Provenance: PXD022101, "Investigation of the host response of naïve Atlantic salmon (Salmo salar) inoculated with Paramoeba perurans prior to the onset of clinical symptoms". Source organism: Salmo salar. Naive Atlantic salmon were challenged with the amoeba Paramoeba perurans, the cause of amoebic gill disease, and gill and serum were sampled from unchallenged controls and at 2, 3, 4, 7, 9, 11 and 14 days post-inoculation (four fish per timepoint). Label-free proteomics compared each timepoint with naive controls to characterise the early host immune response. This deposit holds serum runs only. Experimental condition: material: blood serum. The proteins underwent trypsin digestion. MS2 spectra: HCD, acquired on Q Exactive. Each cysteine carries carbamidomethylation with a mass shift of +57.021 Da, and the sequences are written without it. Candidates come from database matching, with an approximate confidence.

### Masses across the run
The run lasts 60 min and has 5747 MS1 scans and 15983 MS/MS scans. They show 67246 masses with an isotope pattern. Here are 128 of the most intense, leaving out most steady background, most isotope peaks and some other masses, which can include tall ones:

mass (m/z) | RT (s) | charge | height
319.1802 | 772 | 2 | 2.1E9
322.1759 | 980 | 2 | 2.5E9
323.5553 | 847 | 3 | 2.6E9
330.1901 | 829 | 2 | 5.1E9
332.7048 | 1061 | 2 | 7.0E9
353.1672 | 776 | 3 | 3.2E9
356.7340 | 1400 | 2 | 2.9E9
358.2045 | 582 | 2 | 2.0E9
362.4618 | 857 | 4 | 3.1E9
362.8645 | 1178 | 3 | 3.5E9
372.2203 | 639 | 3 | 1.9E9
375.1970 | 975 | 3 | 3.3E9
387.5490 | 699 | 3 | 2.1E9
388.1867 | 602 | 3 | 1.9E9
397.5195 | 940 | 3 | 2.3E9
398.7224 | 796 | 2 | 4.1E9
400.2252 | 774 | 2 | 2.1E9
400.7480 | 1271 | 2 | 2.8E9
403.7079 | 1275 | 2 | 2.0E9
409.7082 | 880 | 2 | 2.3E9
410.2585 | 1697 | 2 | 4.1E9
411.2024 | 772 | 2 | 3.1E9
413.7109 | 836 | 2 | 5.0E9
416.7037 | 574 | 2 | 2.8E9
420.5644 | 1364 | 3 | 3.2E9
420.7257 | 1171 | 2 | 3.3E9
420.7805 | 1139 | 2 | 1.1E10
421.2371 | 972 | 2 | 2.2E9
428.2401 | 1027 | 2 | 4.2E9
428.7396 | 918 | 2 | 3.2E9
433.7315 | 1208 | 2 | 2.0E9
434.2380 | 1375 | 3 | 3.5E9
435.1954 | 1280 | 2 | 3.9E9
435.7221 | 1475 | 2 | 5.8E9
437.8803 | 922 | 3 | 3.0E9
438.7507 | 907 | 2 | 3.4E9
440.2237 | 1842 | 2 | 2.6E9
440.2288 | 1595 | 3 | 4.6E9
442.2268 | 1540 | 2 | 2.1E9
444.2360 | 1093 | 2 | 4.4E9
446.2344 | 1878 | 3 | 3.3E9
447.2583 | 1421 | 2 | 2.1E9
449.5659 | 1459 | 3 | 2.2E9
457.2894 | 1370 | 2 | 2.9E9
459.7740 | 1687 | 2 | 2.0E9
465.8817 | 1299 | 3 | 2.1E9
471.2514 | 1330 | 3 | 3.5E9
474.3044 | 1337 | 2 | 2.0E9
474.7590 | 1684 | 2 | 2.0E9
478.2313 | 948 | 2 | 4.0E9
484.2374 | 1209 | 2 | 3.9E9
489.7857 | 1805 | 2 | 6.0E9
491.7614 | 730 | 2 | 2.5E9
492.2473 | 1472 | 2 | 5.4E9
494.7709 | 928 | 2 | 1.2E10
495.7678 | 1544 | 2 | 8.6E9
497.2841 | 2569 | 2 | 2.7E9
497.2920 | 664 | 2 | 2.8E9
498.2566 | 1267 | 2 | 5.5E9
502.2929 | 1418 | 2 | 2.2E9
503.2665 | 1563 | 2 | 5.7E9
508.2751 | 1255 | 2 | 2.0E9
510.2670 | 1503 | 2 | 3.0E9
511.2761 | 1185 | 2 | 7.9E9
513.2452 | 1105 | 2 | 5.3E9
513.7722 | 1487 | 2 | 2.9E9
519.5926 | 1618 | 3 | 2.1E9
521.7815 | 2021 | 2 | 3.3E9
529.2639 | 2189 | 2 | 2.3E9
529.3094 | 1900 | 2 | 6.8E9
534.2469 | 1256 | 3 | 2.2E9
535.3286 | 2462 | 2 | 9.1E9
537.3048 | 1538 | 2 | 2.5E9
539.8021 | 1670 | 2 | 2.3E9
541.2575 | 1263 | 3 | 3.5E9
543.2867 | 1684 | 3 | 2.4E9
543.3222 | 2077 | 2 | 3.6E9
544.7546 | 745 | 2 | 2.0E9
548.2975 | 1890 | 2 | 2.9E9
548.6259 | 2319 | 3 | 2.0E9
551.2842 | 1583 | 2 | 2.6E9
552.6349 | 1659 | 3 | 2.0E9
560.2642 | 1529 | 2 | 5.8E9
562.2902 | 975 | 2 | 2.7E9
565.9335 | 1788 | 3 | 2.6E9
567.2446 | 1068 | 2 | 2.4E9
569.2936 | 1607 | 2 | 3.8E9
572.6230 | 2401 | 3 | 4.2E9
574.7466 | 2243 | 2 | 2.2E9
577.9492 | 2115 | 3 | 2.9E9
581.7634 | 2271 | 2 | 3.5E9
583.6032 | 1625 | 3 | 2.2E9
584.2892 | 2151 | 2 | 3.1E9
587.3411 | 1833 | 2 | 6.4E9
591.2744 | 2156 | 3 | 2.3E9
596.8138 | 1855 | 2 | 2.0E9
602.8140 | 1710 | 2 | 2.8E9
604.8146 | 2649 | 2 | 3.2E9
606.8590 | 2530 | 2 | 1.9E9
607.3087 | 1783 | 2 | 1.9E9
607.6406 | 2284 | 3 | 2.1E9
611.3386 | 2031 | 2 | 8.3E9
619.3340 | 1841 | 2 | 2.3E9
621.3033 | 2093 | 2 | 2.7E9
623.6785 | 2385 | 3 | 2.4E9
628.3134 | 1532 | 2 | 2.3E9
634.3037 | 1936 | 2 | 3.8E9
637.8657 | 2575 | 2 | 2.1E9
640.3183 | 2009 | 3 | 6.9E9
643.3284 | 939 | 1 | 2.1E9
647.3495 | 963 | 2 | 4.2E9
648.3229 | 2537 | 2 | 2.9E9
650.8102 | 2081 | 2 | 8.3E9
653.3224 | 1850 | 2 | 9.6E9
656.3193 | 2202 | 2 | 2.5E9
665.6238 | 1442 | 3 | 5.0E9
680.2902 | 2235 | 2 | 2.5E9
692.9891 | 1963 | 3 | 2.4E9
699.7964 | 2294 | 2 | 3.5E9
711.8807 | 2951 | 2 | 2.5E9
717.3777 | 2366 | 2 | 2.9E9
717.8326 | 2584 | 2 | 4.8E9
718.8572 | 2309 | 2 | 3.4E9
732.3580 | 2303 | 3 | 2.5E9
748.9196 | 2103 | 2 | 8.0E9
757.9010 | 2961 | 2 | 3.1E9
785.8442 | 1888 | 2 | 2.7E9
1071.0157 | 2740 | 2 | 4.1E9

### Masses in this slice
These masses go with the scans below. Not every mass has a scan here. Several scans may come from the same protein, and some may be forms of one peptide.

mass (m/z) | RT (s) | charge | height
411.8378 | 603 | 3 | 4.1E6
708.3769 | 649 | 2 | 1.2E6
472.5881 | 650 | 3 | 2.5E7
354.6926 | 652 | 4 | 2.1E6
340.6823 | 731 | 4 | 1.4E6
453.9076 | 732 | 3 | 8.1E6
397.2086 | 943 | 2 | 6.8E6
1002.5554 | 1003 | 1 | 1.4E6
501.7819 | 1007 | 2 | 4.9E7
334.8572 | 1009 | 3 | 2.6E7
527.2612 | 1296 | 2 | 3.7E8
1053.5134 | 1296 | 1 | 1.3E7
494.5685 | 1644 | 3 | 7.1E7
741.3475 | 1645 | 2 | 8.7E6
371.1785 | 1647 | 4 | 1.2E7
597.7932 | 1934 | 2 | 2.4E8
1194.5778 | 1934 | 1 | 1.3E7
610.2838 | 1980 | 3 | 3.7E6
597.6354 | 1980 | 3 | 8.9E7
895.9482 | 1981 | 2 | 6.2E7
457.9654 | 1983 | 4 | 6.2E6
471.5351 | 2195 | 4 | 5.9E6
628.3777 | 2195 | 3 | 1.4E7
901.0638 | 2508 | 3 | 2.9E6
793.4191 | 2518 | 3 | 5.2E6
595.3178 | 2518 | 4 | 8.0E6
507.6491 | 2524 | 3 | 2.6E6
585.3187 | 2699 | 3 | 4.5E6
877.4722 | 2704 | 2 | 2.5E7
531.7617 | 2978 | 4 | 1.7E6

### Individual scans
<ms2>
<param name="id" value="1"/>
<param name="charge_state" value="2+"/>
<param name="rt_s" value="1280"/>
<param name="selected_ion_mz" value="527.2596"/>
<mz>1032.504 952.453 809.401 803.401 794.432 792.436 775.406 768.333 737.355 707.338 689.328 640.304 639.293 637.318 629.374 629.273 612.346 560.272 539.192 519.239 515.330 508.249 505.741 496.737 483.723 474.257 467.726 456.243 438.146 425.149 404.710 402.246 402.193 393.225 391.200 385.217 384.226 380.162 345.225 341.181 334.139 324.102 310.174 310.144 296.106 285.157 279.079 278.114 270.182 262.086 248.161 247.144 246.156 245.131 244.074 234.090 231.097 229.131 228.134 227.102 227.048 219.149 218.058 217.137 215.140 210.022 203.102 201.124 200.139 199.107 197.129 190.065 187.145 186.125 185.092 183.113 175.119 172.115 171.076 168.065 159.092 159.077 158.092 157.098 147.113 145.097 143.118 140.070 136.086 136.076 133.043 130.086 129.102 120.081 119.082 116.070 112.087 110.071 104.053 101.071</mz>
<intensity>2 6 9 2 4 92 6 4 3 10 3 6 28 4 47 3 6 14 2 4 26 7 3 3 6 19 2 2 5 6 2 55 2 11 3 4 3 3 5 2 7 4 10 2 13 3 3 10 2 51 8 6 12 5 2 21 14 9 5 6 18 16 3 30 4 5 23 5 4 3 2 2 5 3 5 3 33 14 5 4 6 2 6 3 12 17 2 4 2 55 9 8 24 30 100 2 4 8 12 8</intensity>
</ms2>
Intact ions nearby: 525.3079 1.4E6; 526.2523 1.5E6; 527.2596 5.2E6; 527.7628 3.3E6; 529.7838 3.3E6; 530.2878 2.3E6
First choice: TCYNIGVAR (99%)
Annotated peaks:
m/z 175.119: y1
m/z 246.156: y2
m/z 345.225: y3
m/z 402.246: y4
m/z 515.330: y5
m/z 629.374: y6
m/z 792.436: y7
m/z 262.086: b2
m/z 425.149: b3
m/z 539.192: b4
m/z 158.092: y1-NH3
m/z 229.131: y2-NH3
m/z 385.217: y4-NH3
m/z 612.346: y6-NH3
m/z 775.406: y7-NH3
m/z 244.074: b2-H2O
m/z 234.090: a2
m/z 228.134: internal GVA
m/z 270.182: internal IGV
m/z 285.157: internal NIG
m/z 384.226: internal NIGV
m/z 391.200: internal YNI
m/z 438.146: internal CYN
m/z 112.087: R-NH3 immonium
m/z 133.043: C(cam) immonium
m/z 136.076: Y immonium

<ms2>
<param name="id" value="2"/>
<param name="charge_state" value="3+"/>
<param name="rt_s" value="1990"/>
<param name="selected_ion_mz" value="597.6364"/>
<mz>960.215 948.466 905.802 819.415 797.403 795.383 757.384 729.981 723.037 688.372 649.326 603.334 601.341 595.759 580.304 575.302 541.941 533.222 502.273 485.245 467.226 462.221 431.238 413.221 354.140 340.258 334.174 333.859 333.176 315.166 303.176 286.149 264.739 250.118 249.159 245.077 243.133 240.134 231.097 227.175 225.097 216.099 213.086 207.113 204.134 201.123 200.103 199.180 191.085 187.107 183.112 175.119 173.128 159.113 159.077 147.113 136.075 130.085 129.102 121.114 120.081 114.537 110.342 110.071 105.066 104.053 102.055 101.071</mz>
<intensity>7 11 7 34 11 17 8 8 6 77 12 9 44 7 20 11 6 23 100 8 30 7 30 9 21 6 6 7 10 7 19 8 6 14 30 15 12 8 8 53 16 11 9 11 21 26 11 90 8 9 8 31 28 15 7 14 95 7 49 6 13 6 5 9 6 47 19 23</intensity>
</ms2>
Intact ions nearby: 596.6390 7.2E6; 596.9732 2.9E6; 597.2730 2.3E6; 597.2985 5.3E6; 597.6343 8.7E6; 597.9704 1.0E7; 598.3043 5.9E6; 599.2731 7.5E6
First choice: IILSADETEMSVAQQR (99%)
Annotated peaks:
m/z 175.119: y1
m/z 303.176: y2
m/z 431.238: y3
m/z 502.273: y4
m/z 601.341: y5
m/z 688.372: y6
m/z 819.415: y7
m/z 227.175: b2
m/z 340.258: b3
m/z 286.149: y2-NH3
m/z 485.245: y4-NH3
m/z 199.180: a2
m/z 159.077: internal SA
m/z 159.113: internal SV-CO
m/z 173.128: internal LS-CO
m/z 183.112: internal LS-H2O
m/z 187.107: internal SV
m/z 200.103: internal AQ
m/z 201.123: internal LS
m/z 213.086: internal ET-H2O
m/z 231.097: internal ET
m/z 245.077: internal DE
m/z 101.071: Q immonium
m/z 102.055: E immonium
m/z 104.053: M immonium

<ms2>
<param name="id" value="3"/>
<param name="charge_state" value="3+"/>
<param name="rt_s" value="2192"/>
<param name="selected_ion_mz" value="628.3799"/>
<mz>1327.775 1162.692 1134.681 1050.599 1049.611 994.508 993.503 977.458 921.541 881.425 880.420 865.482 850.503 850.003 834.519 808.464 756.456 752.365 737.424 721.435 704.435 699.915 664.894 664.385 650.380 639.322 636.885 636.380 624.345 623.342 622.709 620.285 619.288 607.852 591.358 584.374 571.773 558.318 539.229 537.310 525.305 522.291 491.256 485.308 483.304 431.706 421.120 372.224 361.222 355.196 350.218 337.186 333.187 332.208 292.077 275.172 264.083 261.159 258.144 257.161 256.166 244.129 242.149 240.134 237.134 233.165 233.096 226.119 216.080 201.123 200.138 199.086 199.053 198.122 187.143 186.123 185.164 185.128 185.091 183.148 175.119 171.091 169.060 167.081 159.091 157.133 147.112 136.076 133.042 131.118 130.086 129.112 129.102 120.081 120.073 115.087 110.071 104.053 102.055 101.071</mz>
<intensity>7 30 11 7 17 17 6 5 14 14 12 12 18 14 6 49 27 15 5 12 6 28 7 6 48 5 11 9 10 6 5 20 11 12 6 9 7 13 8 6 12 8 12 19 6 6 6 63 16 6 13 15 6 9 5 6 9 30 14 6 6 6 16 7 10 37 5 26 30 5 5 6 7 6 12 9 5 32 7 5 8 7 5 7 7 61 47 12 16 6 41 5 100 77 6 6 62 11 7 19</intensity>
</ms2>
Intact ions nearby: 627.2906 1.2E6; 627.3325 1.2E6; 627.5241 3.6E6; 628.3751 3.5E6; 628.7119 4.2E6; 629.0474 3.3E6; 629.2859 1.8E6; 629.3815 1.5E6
First choice: ALAARPLDIQLHVLPQK (99%)
Annotated peaks:
m/z 147.112: y1
m/z 275.172: y2
m/z 372.224: y3
m/z 485.308: y4
m/z 584.374: y5
m/z 721.435: y6
m/z 361.222: y6++
m/z 834.519: y7
m/z 850.003: y15++
m/z 185.128: b2
m/z 256.166: b3
m/z 483.304: b5
m/z 808.464: b8
m/z 921.541: b9
m/z 1049.611: b10
m/z 525.305: b10++
m/z 1162.692: b11
m/z 650.380: b12++
m/z 699.915: b13++
m/z 756.456: b14++
m/z 129.102: y1-H2O
m/z 130.086: y1-NH3
m/z 257.161: y2-H2O
m/z 258.144: y2-NH3
m/z 355.196: y3-NH3
m/z 157.133: a2
m/z 622.709: precursor-NH3+++
m/z 198.122: internal PQ-CO
m/z 226.119: internal PQ
m/z 237.134: internal HV
m/z 242.149: internal IQ
m/z 350.218: internal LHV
m/z 101.071: Q immonium
m/z 110.071: H immonium
m/z 129.112: R immonium
m/z 850.503: y15++ iso1
Probable second peptide in the scan: LFLQNFSASAR (2+, m/z 627.33): y1 175.119, b2 261.159, y3 333.187, y5 491.256, y7 752.365, y8 880.420, y9 993.503

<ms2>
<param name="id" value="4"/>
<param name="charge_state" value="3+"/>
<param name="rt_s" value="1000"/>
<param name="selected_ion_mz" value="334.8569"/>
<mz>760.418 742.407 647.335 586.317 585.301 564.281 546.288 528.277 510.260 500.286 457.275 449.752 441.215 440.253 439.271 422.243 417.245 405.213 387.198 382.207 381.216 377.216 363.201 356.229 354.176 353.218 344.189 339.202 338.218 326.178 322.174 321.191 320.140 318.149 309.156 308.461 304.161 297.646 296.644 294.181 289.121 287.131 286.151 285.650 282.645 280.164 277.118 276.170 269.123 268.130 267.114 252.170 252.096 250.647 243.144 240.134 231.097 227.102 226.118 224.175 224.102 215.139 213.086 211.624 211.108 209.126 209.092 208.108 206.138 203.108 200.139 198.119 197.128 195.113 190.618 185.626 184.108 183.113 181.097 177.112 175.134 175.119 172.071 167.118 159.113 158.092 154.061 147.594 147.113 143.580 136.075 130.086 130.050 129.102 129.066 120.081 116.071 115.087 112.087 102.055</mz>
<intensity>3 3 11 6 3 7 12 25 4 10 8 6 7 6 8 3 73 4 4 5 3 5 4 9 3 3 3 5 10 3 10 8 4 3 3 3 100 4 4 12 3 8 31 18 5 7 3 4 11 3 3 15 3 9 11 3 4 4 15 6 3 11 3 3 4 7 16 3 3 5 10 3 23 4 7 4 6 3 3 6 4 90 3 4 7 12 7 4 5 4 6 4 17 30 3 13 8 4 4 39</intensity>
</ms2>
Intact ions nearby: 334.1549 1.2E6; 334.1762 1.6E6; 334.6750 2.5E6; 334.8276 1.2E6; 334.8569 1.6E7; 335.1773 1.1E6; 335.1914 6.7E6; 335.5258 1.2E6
First choice: NKLTELER (99%)
Annotated peaks:
m/z 175.119: y1
m/z 304.161: y2
m/z 417.245: y3
m/z 209.126: y3++
m/z 546.288: y4
m/z 647.335: y5
m/z 760.418: y6
m/z 243.144: b2
m/z 356.229: b3
m/z 457.275: b4
m/z 586.317: b5
m/z 158.092: y1-NH3
m/z 286.151: y2-H2O
m/z 287.131: y2-NH3
m/z 143.580: y2-H2O++
m/z 528.277: y4-H2O
m/z 742.407: y6-H2O
m/z 226.118: b2-NH3
m/z 338.218: b3-H2O
m/z 339.202: b3-NH3
m/z 440.253: b4-NH3
m/z 197.128: internal LT-H2O
m/z 213.086: internal TE-H2O
m/z 215.139: internal LT
m/z 231.097: internal TE
m/z 102.055: E immonium
m/z 112.087: R-NH3 immonium

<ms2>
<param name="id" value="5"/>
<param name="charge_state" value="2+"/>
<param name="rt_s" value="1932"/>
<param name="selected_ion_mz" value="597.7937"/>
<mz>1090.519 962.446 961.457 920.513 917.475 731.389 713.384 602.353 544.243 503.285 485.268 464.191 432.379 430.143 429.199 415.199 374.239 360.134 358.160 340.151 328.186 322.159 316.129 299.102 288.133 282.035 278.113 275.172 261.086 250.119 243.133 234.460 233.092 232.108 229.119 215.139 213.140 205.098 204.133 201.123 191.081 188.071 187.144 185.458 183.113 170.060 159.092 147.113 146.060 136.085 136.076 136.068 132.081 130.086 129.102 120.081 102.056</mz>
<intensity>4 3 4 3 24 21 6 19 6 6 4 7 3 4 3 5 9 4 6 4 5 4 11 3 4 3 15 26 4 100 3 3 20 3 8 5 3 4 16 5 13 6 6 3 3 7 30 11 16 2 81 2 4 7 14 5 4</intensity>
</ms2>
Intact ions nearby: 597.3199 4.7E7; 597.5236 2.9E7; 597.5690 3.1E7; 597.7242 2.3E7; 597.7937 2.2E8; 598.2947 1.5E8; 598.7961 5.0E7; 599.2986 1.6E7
First choice: NYWEVEVAGK (99%)
Annotated peaks:
m/z 147.113: y1
m/z 204.133: y2
m/z 275.172: y3
m/z 374.239: y4
m/z 503.285: y5
m/z 602.353: y6
m/z 731.389: y7
m/z 917.475: y8
m/z 278.113: b2
m/z 464.191: b3
m/z 129.102: y1-H2O
m/z 130.086: y1-NH3
m/z 485.268: y5-H2O
m/z 713.384: y7-H2O
m/z 261.086: b2-NH3
m/z 250.119: a2
m/z 201.123: internal EV-CO
m/z 229.119: internal EV
m/z 288.133: internal WE-CO
m/z 316.129: internal WE
m/z 328.186: internal VEV
m/z 340.151: internal EVE-H2O
m/z 358.160: internal EVE
m/z 415.199: internal WEV
m/z 544.243: internal WEVE
m/z 102.056: E immonium
m/z 136.076: Y immonium
m/z 159.092: W immonium

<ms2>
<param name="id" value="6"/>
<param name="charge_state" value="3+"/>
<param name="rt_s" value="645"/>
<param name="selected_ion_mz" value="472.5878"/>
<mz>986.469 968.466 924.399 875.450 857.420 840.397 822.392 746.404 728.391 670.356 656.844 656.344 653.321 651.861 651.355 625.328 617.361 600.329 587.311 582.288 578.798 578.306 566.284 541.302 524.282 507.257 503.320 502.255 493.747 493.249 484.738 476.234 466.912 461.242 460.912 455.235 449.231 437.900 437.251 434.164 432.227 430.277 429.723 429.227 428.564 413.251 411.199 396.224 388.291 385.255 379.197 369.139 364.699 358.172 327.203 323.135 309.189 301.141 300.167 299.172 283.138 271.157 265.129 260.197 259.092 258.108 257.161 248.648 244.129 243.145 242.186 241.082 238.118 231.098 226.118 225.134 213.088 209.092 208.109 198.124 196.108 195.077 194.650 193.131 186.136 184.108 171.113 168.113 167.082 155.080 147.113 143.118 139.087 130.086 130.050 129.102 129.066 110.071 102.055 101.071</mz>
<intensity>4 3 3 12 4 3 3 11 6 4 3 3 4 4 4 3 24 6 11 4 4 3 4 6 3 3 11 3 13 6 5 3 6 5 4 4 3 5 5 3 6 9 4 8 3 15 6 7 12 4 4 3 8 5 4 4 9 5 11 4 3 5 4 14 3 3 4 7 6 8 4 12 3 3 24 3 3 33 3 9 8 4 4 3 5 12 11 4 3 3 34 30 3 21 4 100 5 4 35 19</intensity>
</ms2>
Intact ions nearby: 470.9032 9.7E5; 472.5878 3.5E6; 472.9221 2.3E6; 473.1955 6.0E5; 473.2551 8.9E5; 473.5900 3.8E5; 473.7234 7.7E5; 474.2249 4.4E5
First choice: NKGLQEENDKLK (99%)
Annotated peaks:
m/z 147.113: y1
m/z 260.197: y2
m/z 388.291: y3
m/z 194.650: y3++
m/z 503.320: y4
m/z 617.361: y5
m/z 746.404: y6
m/z 875.450: y7
m/z 502.255: y8++
m/z 587.311: y10++
m/z 651.355: y11++
m/z 243.145: b2
m/z 300.167: b3
m/z 413.251: b4
m/z 271.157: b5++
m/z 670.356: b6
m/z 129.102: y1-H2O
m/z 130.086: y1-NH3
m/z 242.186: y2-H2O
m/z 186.136: y3-NH3++
m/z 600.329: y5-NH3
m/z 728.391: y6-H2O
m/z 364.699: y6-H2O++
m/z 429.227: y7-H2O++
m/z 986.469: y8-NH3
m/z 493.249: y8-H2O++
m/z 493.747: y8-NH3++
m/z 578.306: y10-H2O++
m/z 578.798: y10-NH3++
m/z 225.134: b2-H2O
m/z 226.118: b2-NH3
m/z 283.138: b3-NH3
m/z 396.224: b4-NH3
m/z 198.124: b4-H2O++
m/z 524.282: b5-NH3
m/z 653.321: b6-NH3
m/z 385.255: a4
m/z 466.912: precursor-NH3+++
m/z 143.118: internal GL-CO
m/z 171.113: internal GL
m/z 231.098: internal EE-CO
m/z 241.082: internal EE-H2O
m/z 244.129: internal DK
m/z 258.108: internal QE
m/z 259.092: internal EE
m/z 299.172: internal GLQ
m/z 358.172: internal NDK
m/z 101.071: Q immonium
m/z 102.055: E immonium
m/z 651.861: y11++ iso1

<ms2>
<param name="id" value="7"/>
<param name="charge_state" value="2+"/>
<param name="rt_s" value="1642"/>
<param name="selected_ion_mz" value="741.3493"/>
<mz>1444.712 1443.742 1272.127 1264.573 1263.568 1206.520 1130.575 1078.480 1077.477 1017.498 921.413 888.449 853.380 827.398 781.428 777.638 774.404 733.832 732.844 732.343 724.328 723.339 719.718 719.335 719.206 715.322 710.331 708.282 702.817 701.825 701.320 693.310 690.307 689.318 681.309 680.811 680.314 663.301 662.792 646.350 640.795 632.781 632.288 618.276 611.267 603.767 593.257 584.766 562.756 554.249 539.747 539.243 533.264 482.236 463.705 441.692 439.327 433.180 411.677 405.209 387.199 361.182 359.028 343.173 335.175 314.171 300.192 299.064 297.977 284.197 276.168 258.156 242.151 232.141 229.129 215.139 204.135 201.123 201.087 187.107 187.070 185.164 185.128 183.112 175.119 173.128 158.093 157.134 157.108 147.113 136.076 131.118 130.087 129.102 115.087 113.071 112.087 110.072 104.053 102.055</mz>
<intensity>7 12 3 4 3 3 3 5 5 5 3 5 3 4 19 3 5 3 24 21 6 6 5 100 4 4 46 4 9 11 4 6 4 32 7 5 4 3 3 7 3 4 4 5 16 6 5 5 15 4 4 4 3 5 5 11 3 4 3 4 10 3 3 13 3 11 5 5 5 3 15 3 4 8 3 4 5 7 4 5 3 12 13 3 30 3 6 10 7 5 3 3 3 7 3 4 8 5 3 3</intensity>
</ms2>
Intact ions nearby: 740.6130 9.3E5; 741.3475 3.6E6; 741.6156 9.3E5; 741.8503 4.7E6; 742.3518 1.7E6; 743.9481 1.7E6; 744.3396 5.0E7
First choice: IAELENQLQETR, carrying a calcium ion in place of two protons (+37.947 Da) at an undetermined site (90%)
Annotated peaks:
m/z 175.119: y1
m/z 276.168: y2
m/z 405.209: y3
m/z 533.264: y4
m/z 646.350: y5
m/z 774.404: y6
m/z 888.449: y7
m/z 1017.498: y8
m/z 1130.575: y9
m/z 185.128: b2
m/z 708.282: b6
m/z 1077.477: b9
m/z 1206.520: b10
m/z 157.108: y1-H2O
m/z 158.093: y1-NH3
m/z 258.156: y2-H2O
m/z 387.199: y3-H2O
m/z 157.134: a2
m/z 732.343: precursor-H2O++
m/z 732.844: precursor-NH3++
m/z 102.055: E immonium
m/z 112.087: R-NH3 immonium
m/z 1078.480: b9 iso1

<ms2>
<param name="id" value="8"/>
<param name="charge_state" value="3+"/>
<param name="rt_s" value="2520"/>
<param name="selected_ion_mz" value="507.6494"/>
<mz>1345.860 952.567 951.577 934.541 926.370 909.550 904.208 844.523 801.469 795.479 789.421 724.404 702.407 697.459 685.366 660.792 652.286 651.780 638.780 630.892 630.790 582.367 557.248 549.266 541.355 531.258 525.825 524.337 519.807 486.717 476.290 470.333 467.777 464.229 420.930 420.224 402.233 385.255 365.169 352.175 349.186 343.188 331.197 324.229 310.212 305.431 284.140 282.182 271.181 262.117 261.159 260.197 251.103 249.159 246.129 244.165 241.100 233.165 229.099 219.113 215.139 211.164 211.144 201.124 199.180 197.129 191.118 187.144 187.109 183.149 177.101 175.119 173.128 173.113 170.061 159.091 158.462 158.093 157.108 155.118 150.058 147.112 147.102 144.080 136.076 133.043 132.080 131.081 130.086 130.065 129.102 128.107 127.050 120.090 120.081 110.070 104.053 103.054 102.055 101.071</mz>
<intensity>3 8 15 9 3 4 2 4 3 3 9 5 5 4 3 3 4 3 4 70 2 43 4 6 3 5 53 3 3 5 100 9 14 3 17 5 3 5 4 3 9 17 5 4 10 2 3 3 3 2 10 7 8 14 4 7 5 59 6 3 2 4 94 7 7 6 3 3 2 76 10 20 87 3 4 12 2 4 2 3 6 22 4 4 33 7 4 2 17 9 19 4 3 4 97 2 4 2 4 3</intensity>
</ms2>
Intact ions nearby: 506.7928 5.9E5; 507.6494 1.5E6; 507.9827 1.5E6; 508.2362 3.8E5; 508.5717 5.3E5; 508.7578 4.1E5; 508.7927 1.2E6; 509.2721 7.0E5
First choice: FIPLVPLAERPIR (99%)
Annotated peaks:
m/z 175.119: y1
m/z 385.255: y3
m/z 541.355: y4
m/z 271.181: y4++
m/z 951.577: y8
m/z 476.290: y8++
m/z 525.825: y9++
m/z 582.367: y10++
m/z 630.892: y11++
m/z 420.930: y11+++
m/z 261.159: b2
m/z 157.108: y1-H2O
m/z 158.093: y1-NH3
m/z 724.404: y6-NH3
m/z 934.541: y8-NH3
m/z 467.777: y8-NH3++
m/z 233.165: a2
m/z 183.149: internal IP-CO
m/z 197.129: internal VP
m/z 211.144: internal IP
m/z 282.182: internal PLA
m/z 310.212: internal PLV
m/z 324.229: internal IPL
m/z 102.055: E immonium
m/z 120.081: F immonium

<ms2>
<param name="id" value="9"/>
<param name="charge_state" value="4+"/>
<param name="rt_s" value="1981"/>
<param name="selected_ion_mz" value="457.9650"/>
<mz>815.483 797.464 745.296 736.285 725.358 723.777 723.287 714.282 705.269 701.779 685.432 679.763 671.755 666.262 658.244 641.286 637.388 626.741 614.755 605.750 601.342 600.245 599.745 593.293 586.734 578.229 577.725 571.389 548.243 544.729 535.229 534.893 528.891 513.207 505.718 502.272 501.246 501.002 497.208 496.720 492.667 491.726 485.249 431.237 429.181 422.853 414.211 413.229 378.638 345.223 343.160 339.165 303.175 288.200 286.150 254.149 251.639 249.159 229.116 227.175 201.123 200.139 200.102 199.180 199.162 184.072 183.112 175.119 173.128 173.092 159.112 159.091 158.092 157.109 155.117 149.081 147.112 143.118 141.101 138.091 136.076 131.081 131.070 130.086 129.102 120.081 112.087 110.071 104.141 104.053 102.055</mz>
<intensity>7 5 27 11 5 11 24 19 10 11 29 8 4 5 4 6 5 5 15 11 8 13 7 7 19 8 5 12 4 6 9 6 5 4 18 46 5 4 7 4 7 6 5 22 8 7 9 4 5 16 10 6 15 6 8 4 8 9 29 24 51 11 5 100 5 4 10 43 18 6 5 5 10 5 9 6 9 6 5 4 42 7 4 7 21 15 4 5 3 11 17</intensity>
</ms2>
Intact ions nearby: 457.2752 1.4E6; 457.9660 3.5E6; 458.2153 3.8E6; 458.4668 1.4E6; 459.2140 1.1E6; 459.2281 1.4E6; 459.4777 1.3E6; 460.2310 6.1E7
Against scan 2, the neutral mass is about 37.94 Da heavier. Recurring here: that scan's b2, y1, y2, y3, y4 and y5.
First choice: IILSADETEMSVAQQR and a calcium ion in place of two protons (+37.947 Da), position not fixed by the fragments (90%)
Annotated peaks:
m/z 175.119: y1
m/z 303.175: y2
m/z 431.237: y3
m/z 502.272: y4
m/z 251.639: y4++
m/z 601.342: y5
m/z 666.262: y11++
m/z 701.779: y12++
m/z 745.296: y13++
m/z 227.175: b2
m/z 157.109: y1-H2O
m/z 158.092: y1-NH3
m/z 286.150: y2-NH3
m/z 414.211: y3-NH3
m/z 485.249: y4-NH3
m/z 736.285: y13-H2O++
m/z 199.180: a2
m/z 102.055: E immonium
m/z 104.053: M immonium
m/z 112.087: R-NH3 immonium

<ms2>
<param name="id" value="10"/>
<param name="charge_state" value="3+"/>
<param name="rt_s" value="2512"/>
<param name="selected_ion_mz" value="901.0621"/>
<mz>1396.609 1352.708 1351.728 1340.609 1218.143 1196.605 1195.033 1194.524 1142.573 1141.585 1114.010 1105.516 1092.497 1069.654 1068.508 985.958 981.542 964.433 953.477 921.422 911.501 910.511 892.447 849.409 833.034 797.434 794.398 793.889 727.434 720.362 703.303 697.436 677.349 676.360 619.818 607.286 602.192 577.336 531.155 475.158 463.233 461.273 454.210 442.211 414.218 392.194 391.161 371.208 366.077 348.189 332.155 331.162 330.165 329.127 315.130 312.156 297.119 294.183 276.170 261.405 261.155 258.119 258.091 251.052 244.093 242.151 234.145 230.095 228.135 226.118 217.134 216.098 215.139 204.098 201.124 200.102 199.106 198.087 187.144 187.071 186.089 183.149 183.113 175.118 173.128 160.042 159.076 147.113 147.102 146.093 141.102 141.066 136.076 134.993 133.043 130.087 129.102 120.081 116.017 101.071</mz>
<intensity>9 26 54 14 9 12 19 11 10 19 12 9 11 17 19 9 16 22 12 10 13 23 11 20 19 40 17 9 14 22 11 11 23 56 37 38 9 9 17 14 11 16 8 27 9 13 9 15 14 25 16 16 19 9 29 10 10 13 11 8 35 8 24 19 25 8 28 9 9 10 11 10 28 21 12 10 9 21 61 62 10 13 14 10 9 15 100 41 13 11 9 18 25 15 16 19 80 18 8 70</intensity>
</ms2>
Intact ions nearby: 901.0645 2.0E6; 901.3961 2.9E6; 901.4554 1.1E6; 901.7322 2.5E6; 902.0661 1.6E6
First choice: DAQCSGLQDRYDSLQDELGSAMNK (99%)
Annotated peaks:
m/z 147.113: y1
m/z 261.155: y2
m/z 392.194: y3
m/z 463.233: y4
m/z 607.286: y6
m/z 720.362: y7
m/z 849.409: y8
m/z 964.433: y9
m/z 1092.497: y10
m/z 921.422: y16++
m/z 1114.010: y20++
m/z 187.071: b2
m/z 315.130: b3
m/z 475.158: b4
m/z 129.102: y1-H2O
m/z 130.087: y1-NH3
m/z 1105.516: y20-NH3++
m/z 297.119: b3-H2O
m/z 602.192: b6-NH3
m/z 159.076: a2
m/z 198.087: internal GSA-H2O
m/z 216.098: internal GSA
m/z 101.071: Q immonium
m/z 133.043: C(cam) immonium
m/z 136.076: Y immonium
Probable second peptide in the scan: TIDQFKDYITDLNSK (2+, m/z 900.95): b2 215.139, y2 234.145, b3 330.165, y3 348.189, y4 461.273, y6 677.349, y10 1196.605

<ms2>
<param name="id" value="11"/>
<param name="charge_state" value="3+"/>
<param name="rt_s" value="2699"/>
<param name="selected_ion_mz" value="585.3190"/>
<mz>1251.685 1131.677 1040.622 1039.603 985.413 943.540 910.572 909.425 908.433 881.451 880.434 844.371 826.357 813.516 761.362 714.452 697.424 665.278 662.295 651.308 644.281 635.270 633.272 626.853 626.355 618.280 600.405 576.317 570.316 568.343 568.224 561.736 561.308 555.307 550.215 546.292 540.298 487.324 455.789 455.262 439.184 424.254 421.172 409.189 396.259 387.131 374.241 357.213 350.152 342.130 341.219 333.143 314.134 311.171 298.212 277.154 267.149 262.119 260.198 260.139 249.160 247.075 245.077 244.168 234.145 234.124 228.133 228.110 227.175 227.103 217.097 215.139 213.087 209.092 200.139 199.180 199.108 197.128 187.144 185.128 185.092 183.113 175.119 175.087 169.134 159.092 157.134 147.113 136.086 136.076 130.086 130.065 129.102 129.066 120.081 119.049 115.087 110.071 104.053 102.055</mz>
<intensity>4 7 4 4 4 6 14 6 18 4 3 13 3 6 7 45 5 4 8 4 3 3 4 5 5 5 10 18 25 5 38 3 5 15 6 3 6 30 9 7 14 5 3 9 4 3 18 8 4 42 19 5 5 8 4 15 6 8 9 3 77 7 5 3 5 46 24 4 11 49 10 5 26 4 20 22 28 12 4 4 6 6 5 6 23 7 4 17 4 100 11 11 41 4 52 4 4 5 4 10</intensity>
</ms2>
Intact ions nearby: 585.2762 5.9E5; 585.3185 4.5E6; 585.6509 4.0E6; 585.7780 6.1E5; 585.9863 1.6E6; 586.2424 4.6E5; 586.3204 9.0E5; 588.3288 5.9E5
First choice: LYPEPDEPVNILNIK (99%)
Annotated peaks:
m/z 147.113: y1
m/z 260.198: y2
m/z 374.241: y3
m/z 487.324: y4
m/z 244.168: y4++
m/z 600.405: y5
m/z 714.452: y6
m/z 813.516: y7
m/z 910.572: y8
m/z 455.789: y8++
m/z 1039.603: y9
m/z 1251.685: y11
m/z 626.355: y11++
m/z 277.154: b2
m/z 844.371: b7
m/z 129.102: y1-H2O
m/z 130.086: y1-NH3
m/z 357.213: y3-NH3
m/z 697.424: y6-NH3
m/z 826.357: b7-H2O
m/z 249.160: a2
m/z 311.171: internal PVN
m/z 341.219: internal NIL
m/z 342.130: internal EPD
m/z 424.254: internal PVNI
m/z 439.184: internal PEPD
m/z 455.262: internal NILN
m/z 568.224: internal PEPDE
m/z 665.278: internal PEPDEP
m/z 102.055: E immonium
m/z 136.076: Y immonium
m/z 626.853: y11++ iso1

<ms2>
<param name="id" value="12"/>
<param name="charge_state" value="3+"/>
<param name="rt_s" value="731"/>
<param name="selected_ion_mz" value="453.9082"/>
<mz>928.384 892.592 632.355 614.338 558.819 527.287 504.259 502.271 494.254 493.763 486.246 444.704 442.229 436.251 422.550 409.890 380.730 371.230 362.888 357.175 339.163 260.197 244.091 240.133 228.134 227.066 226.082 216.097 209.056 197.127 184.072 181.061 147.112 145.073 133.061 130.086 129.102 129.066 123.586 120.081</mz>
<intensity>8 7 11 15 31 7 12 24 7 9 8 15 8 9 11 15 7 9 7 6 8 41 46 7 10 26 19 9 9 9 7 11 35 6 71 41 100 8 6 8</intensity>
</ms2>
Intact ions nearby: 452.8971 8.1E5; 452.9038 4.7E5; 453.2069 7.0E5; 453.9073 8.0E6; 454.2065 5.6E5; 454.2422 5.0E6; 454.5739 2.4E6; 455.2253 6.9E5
First choice: DQLNEKKDELK (99%)
Annotated peaks:
m/z 147.112: y1
m/z 260.197: y2
m/z 504.259: y4
m/z 632.355: y5
m/z 380.730: y6++
m/z 502.271: y8++
m/z 558.819: y9++
m/z 244.091: b2
m/z 357.175: b3
m/z 486.246: b8++
m/z 129.102: y1-H2O
m/z 130.086: y1-NH3
m/z 371.230: y3-H2O
m/z 436.251: y7-H2O++
m/z 493.763: y8-NH3++
m/z 614.338: y10-NH3++
m/z 226.082: b2-H2O
m/z 227.066: b2-NH3
m/z 339.163: b3-H2O
m/z 216.097: a2
m/z 228.134: internal LN

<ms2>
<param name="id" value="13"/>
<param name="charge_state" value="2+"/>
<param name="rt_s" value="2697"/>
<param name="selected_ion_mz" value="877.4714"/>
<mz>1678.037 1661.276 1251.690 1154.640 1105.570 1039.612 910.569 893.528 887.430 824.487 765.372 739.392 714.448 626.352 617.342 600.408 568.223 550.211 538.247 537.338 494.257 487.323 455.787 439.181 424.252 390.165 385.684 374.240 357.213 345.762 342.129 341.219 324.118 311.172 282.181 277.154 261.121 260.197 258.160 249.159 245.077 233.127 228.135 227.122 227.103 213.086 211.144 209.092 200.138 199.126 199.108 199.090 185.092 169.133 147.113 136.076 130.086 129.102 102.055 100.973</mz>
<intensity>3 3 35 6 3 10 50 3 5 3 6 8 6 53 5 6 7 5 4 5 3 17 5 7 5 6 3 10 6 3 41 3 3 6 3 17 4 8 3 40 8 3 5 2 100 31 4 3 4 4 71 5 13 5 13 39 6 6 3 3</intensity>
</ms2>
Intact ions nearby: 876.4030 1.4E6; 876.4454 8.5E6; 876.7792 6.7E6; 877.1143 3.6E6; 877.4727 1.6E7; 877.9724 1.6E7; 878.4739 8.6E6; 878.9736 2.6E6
Same neutral mass as scan 11, at another charge and at about the same time. The peaks in common include that scan's y4, y5, y6, y8, y8++, y9, y11 and y11++.
First choice: LYPEPDEPVNILNIK (99%)
Annotated peaks:
m/z 147.113: y1
m/z 260.197: y2
m/z 374.240: y3
m/z 487.323: y4
m/z 600.408: y5
m/z 714.448: y6
m/z 910.569: y8
m/z 455.787: y8++
m/z 1039.612: y9
m/z 1154.640: y10
m/z 1251.690: y11
m/z 626.352: y11++
m/z 739.392: y13++
m/z 277.154: b2
m/z 129.102: y1-H2O
m/z 130.086: y1-NH3
m/z 357.213: y3-NH3
m/z 617.342: y11-H2O++
m/z 249.159: a2
m/z 185.092: internal PD-CO
m/z 199.108: internal PE-CO
m/z 200.138: internal NI-CO
m/z 209.092: internal PE-H2O
m/z 213.086: internal PD
m/z 227.103: internal PE
m/z 228.135: internal NI
m/z 233.127: internal YP-CO
m/z 245.077: internal DE
m/z 261.121: internal YP
m/z 311.172: internal PVN
m/z 324.118: internal EPD-H2O
m/z 341.219: internal NIL
m/z 342.129: internal EPD
m/z 390.165: internal YPE
m/z 424.252: internal PVNI
m/z 439.181: internal PEPD
m/z 537.338: internal PVNIL
m/z 538.247: internal PDEPV
m/z 568.223: internal PEPDE
m/z 102.055: E immonium
m/z 136.076: Y immonium

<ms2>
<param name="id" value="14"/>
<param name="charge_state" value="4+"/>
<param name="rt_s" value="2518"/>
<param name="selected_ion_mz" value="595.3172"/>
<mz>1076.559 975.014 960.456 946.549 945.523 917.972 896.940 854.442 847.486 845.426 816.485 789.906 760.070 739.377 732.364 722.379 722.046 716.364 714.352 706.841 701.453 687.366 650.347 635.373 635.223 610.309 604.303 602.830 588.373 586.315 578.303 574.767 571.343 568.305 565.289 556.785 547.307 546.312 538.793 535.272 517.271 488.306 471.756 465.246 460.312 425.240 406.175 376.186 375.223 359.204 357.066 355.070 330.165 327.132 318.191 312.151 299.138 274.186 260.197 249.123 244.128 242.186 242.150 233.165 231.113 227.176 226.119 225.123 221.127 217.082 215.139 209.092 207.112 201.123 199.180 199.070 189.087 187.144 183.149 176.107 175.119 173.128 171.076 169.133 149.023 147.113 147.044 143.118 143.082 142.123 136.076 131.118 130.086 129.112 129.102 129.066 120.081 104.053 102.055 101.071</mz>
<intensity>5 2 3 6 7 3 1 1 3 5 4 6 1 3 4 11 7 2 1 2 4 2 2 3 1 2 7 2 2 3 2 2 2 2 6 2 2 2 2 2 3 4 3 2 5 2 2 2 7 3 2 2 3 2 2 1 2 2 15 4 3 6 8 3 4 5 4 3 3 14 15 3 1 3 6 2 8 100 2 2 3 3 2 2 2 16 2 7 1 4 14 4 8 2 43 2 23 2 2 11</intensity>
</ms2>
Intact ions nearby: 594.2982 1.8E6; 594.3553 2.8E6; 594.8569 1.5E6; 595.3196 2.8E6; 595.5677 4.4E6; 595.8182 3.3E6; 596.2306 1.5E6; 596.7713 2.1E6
First choice: TLSELKQTSADKMEDLQSLLK (99%)
Annotated peaks:
m/z 147.113: y1
m/z 260.197: y2
m/z 187.144: y3++
m/z 460.312: y4
m/z 588.373: y5
m/z 701.453: y6
m/z 816.485: y7
m/z 945.523: y8
m/z 1076.559: y9
m/z 538.793: y9++
m/z 602.830: y10++
m/z 739.377: y13++
m/z 789.906: y14++
m/z 917.972: y16++
m/z 722.046: y19+++
m/z 215.139: b2
m/z 129.102: y1-H2O
m/z 130.086: y1-NH3
m/z 242.186: y2-H2O
m/z 571.343: y5-NH3
m/z 687.366: y12-NH3++
m/z 845.426: y15-NH3++
m/z 330.165: internal LSE
m/z 101.071: Q immonium
m/z 102.055: E immonium
m/z 104.053: M immonium
m/z 722.379: y19+++ iso1

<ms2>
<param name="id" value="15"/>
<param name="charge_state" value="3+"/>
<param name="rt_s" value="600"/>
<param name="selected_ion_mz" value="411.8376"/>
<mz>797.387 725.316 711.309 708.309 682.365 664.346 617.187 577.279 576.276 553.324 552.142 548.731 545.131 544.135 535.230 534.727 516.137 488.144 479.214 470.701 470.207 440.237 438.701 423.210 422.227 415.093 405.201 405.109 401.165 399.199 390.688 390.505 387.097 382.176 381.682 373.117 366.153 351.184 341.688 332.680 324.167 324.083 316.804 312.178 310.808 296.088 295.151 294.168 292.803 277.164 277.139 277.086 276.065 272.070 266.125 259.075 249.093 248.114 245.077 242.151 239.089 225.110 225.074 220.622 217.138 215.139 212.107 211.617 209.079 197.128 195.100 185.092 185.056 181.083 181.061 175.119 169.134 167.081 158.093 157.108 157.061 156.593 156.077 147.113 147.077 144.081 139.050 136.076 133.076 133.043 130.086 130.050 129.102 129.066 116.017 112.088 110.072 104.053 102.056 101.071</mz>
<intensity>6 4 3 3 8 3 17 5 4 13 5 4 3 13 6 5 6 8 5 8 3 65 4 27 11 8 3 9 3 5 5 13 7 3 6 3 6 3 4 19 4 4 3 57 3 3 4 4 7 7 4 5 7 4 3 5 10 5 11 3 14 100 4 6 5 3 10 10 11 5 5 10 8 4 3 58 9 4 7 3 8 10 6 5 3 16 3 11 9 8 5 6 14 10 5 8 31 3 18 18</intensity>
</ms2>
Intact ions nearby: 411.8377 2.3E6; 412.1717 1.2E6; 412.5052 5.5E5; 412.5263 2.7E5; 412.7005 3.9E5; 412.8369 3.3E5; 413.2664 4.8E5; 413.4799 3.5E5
First choice: M(+15.99)ECDEIQHR (99%)
Annotated peaks:
m/z 175.119: y1
m/z 312.178: y2
m/z 156.593: y2++
m/z 440.237: y3
m/z 220.622: y3++
m/z 553.324: y4
m/z 277.164: y4++
m/z 682.365: y5
m/z 341.688: y5++
m/z 797.387: y6
m/z 399.199: y6++
m/z 479.214: y7++
m/z 277.086: b2
m/z 552.142: b4
m/z 157.108: y1-H2O
m/z 158.093: y1-NH3
m/z 294.168: y2-H2O
m/z 295.151: y2-NH3
m/z 422.227: y3-H2O
m/z 423.210: y3-NH3
m/z 212.107: y3-NH3++
m/z 332.680: y5-H2O++
m/z 390.688: y6-NH3++
m/z 470.207: y7-H2O++
m/z 470.701: y7-NH3++
m/z 534.727: y8-H2O++
m/z 259.075: b2-H2O
m/z 373.117: b3-CH4SO
m/z 488.144: b4-CH4SO
m/z 617.187: b5-CH4SO
m/z 249.093: a2
m/z 390.505: precursor-CH4SO+++
m/z 242.151: internal IQ
m/z 245.077: internal DE
m/z 266.125: internal QH
m/z 276.065: internal CD
m/z 387.097: internal ECD-H2O
m/z 405.109: internal ECD
m/z 101.071: Q immonium
m/z 102.056: E immonium
m/z 104.053: M immonium
m/z 110.072: H immonium
m/z 112.088: R-NH3 immonium
m/z 133.043: C(cam) immonium
m/z 535.230: y8-H2O++ iso1

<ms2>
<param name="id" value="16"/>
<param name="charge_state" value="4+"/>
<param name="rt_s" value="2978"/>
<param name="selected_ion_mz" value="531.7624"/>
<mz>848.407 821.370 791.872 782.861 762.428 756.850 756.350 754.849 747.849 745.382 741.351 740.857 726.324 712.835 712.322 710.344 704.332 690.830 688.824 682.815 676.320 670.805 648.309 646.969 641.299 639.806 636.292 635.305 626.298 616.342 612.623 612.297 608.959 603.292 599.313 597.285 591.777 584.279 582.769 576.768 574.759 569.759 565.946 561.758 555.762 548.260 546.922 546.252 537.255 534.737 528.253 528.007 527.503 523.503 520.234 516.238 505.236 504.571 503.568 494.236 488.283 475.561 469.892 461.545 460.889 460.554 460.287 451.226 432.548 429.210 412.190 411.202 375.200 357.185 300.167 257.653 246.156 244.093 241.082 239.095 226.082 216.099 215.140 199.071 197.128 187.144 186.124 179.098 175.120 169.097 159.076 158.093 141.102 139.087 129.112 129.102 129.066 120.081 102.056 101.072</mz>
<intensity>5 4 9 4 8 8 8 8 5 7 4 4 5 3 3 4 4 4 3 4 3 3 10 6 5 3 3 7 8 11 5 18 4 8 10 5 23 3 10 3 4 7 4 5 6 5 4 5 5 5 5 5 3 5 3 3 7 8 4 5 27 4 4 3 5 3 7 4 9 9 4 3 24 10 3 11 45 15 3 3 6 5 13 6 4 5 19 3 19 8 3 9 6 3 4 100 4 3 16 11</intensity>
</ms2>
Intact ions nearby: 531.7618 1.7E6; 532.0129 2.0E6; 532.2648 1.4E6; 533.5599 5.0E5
First choice: not identified

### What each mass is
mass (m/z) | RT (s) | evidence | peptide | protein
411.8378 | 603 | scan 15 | M(+15.99)ECDEIQHR | Leucine-rich repeat-containing protein DDB_G0290503 isoform X1 (A0ABM3CUI0)
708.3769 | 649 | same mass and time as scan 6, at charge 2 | NKGLQEENDKLK | Leucine-rich repeat-containing protein DDB_G0290503 isoform X1 (A0ABM3CUI0)
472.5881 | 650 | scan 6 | NKGLQEENDKLK | Leucine-rich repeat-containing protein DDB_G0290503 isoform X1 (A0ABM3CUI0)
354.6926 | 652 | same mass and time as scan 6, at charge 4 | NKGLQEENDKLK | Leucine-rich repeat-containing protein DDB_G0290503 isoform X1 (A0ABM3CUI0)
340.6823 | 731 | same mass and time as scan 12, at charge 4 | DQLNEKKDELK | Leucine-rich repeat-containing protein DDB_G0290503 isoform X1 (A0ABM3CUI0)
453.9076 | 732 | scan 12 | DQLNEKKDELK | Leucine-rich repeat-containing protein DDB_G0290503 isoform X1 (A0ABM3CUI0)
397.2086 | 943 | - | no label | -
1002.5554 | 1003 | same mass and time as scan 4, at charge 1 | NKLTELER | Leucine-rich repeat-containing protein DDB_G0290503 isoform X1 (A0ABM3CUI0)
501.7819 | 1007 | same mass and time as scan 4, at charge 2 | NKLTELER | Leucine-rich repeat-containing protein DDB_G0290503 isoform X1 (A0ABM3CUI0)
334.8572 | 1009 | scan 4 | NKLTELER | Leucine-rich repeat-containing protein DDB_G0290503 isoform X1 (A0ABM3CUI0)
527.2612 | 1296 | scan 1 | TCYNIGVAR | Leucine-rich repeat-containing protein DDB_G0290503 isoform X1 (A0ABM3CUI0)
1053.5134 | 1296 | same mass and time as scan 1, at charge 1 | TCYNIGVAR | Leucine-rich repeat-containing protein DDB_G0290503 isoform X1 (A0ABM3CUI0)
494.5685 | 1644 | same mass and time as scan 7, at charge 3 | IAELENQLQETR + a calcium ion in place of two protons (+37.947 Da) (site open) | Leucine-rich repeat-containing protein DDB_G0290503 isoform X1 (A0ABM3CUI0)
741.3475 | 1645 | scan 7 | IAELENQLQETR and a calcium ion in place of two protons (+37.947 Da), position not fixed by the fragments | Leucine-rich repeat-containing protein DDB_G0290503 isoform X1 (A0ABM3CUI0)
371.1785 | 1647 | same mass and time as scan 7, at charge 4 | IAELENQLQETR with a calcium ion in place of two protons (+37.947 Da) (unlocalised) | Leucine-rich repeat-containing protein DDB_G0290503 isoform X1 (A0ABM3CUI0)
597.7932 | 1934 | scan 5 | NYWEVEVAGK | Leucine-rich repeat-containing protein DDB_G0290503 isoform X1 (A0ABM3CUI0)
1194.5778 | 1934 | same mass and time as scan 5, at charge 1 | NYWEVEVAGK | Leucine-rich repeat-containing protein DDB_G0290503 isoform X1 (A0ABM3CUI0)
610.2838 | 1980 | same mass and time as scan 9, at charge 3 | IILSADETEMSVAQQR with a calcium ion in place of two protons (+37.947 Da); the site is not settled | Leucine-rich repeat-containing protein DDB_G0290503 isoform X1 (A0ABM3CUI0)
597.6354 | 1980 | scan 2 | IILSADETEMSVAQQR | Leucine-rich repeat-containing protein DDB_G0290503 isoform X1 (A0ABM3CUI0)
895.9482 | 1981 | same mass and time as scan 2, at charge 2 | IILSADETEMSVAQQR | Leucine-rich repeat-containing protein DDB_G0290503 isoform X1 (A0ABM3CUI0)
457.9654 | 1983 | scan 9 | IILSADETEMSVAQQR with a calcium ion in place of two protons (+37.947 Da); the site is not settled | Leucine-rich repeat-containing protein DDB_G0290503 isoform X1 (A0ABM3CUI0)
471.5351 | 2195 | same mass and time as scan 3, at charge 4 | ALAARPLDIQLHVLPQK | Leucine-rich repeat-containing protein DDB_G0290503 isoform X1 (A0ABM3CUI0)
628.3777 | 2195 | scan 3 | ALAARPLDIQLHVLPQK | Leucine-rich repeat-containing protein DDB_G0290503 isoform X1 (A0ABM3CUI0)
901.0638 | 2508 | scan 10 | DAQCSGLQDRYDSLQDELGSAMNK | Leucine-rich repeat-containing protein DDB_G0290503 isoform X1 (A0ABM3CUI0)
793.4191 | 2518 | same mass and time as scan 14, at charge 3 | TLSELKQTSADKMEDLQSLLK | Leucine-rich repeat-containing protein DDB_G0290503 isoform X1 (A0ABM3CUI0)
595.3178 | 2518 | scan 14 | TLSELKQTSADKMEDLQSLLK | Leucine-rich repeat-containing protein DDB_G0290503 isoform X1 (A0ABM3CUI0)
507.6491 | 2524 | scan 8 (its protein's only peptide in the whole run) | FIPLVPLAERPIR | Contactin-1a (A0A1S3KRP3) (rests on one peptide)
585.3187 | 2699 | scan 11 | LYPEPDEPVNILNIK | apoba
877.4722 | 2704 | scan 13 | LYPEPDEPVNILNIK | apoba
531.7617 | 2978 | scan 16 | no label | -

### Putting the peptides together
- Scans 1, 2, 3, 4, 5, 6, 7, 9, 10, 12, 14 and 15: 11 peptides of Leucine-rich repeat-containing protein DDB_G0290503 isoform X1 (LOC106569441, A0ABM3CUI0). These scans cover residues 937-959, 977-1005, 1410-1433, 2053-2061, 2111-2122, 2152-2167, 2194-2212 and 2242-2258 of its 2322 residues.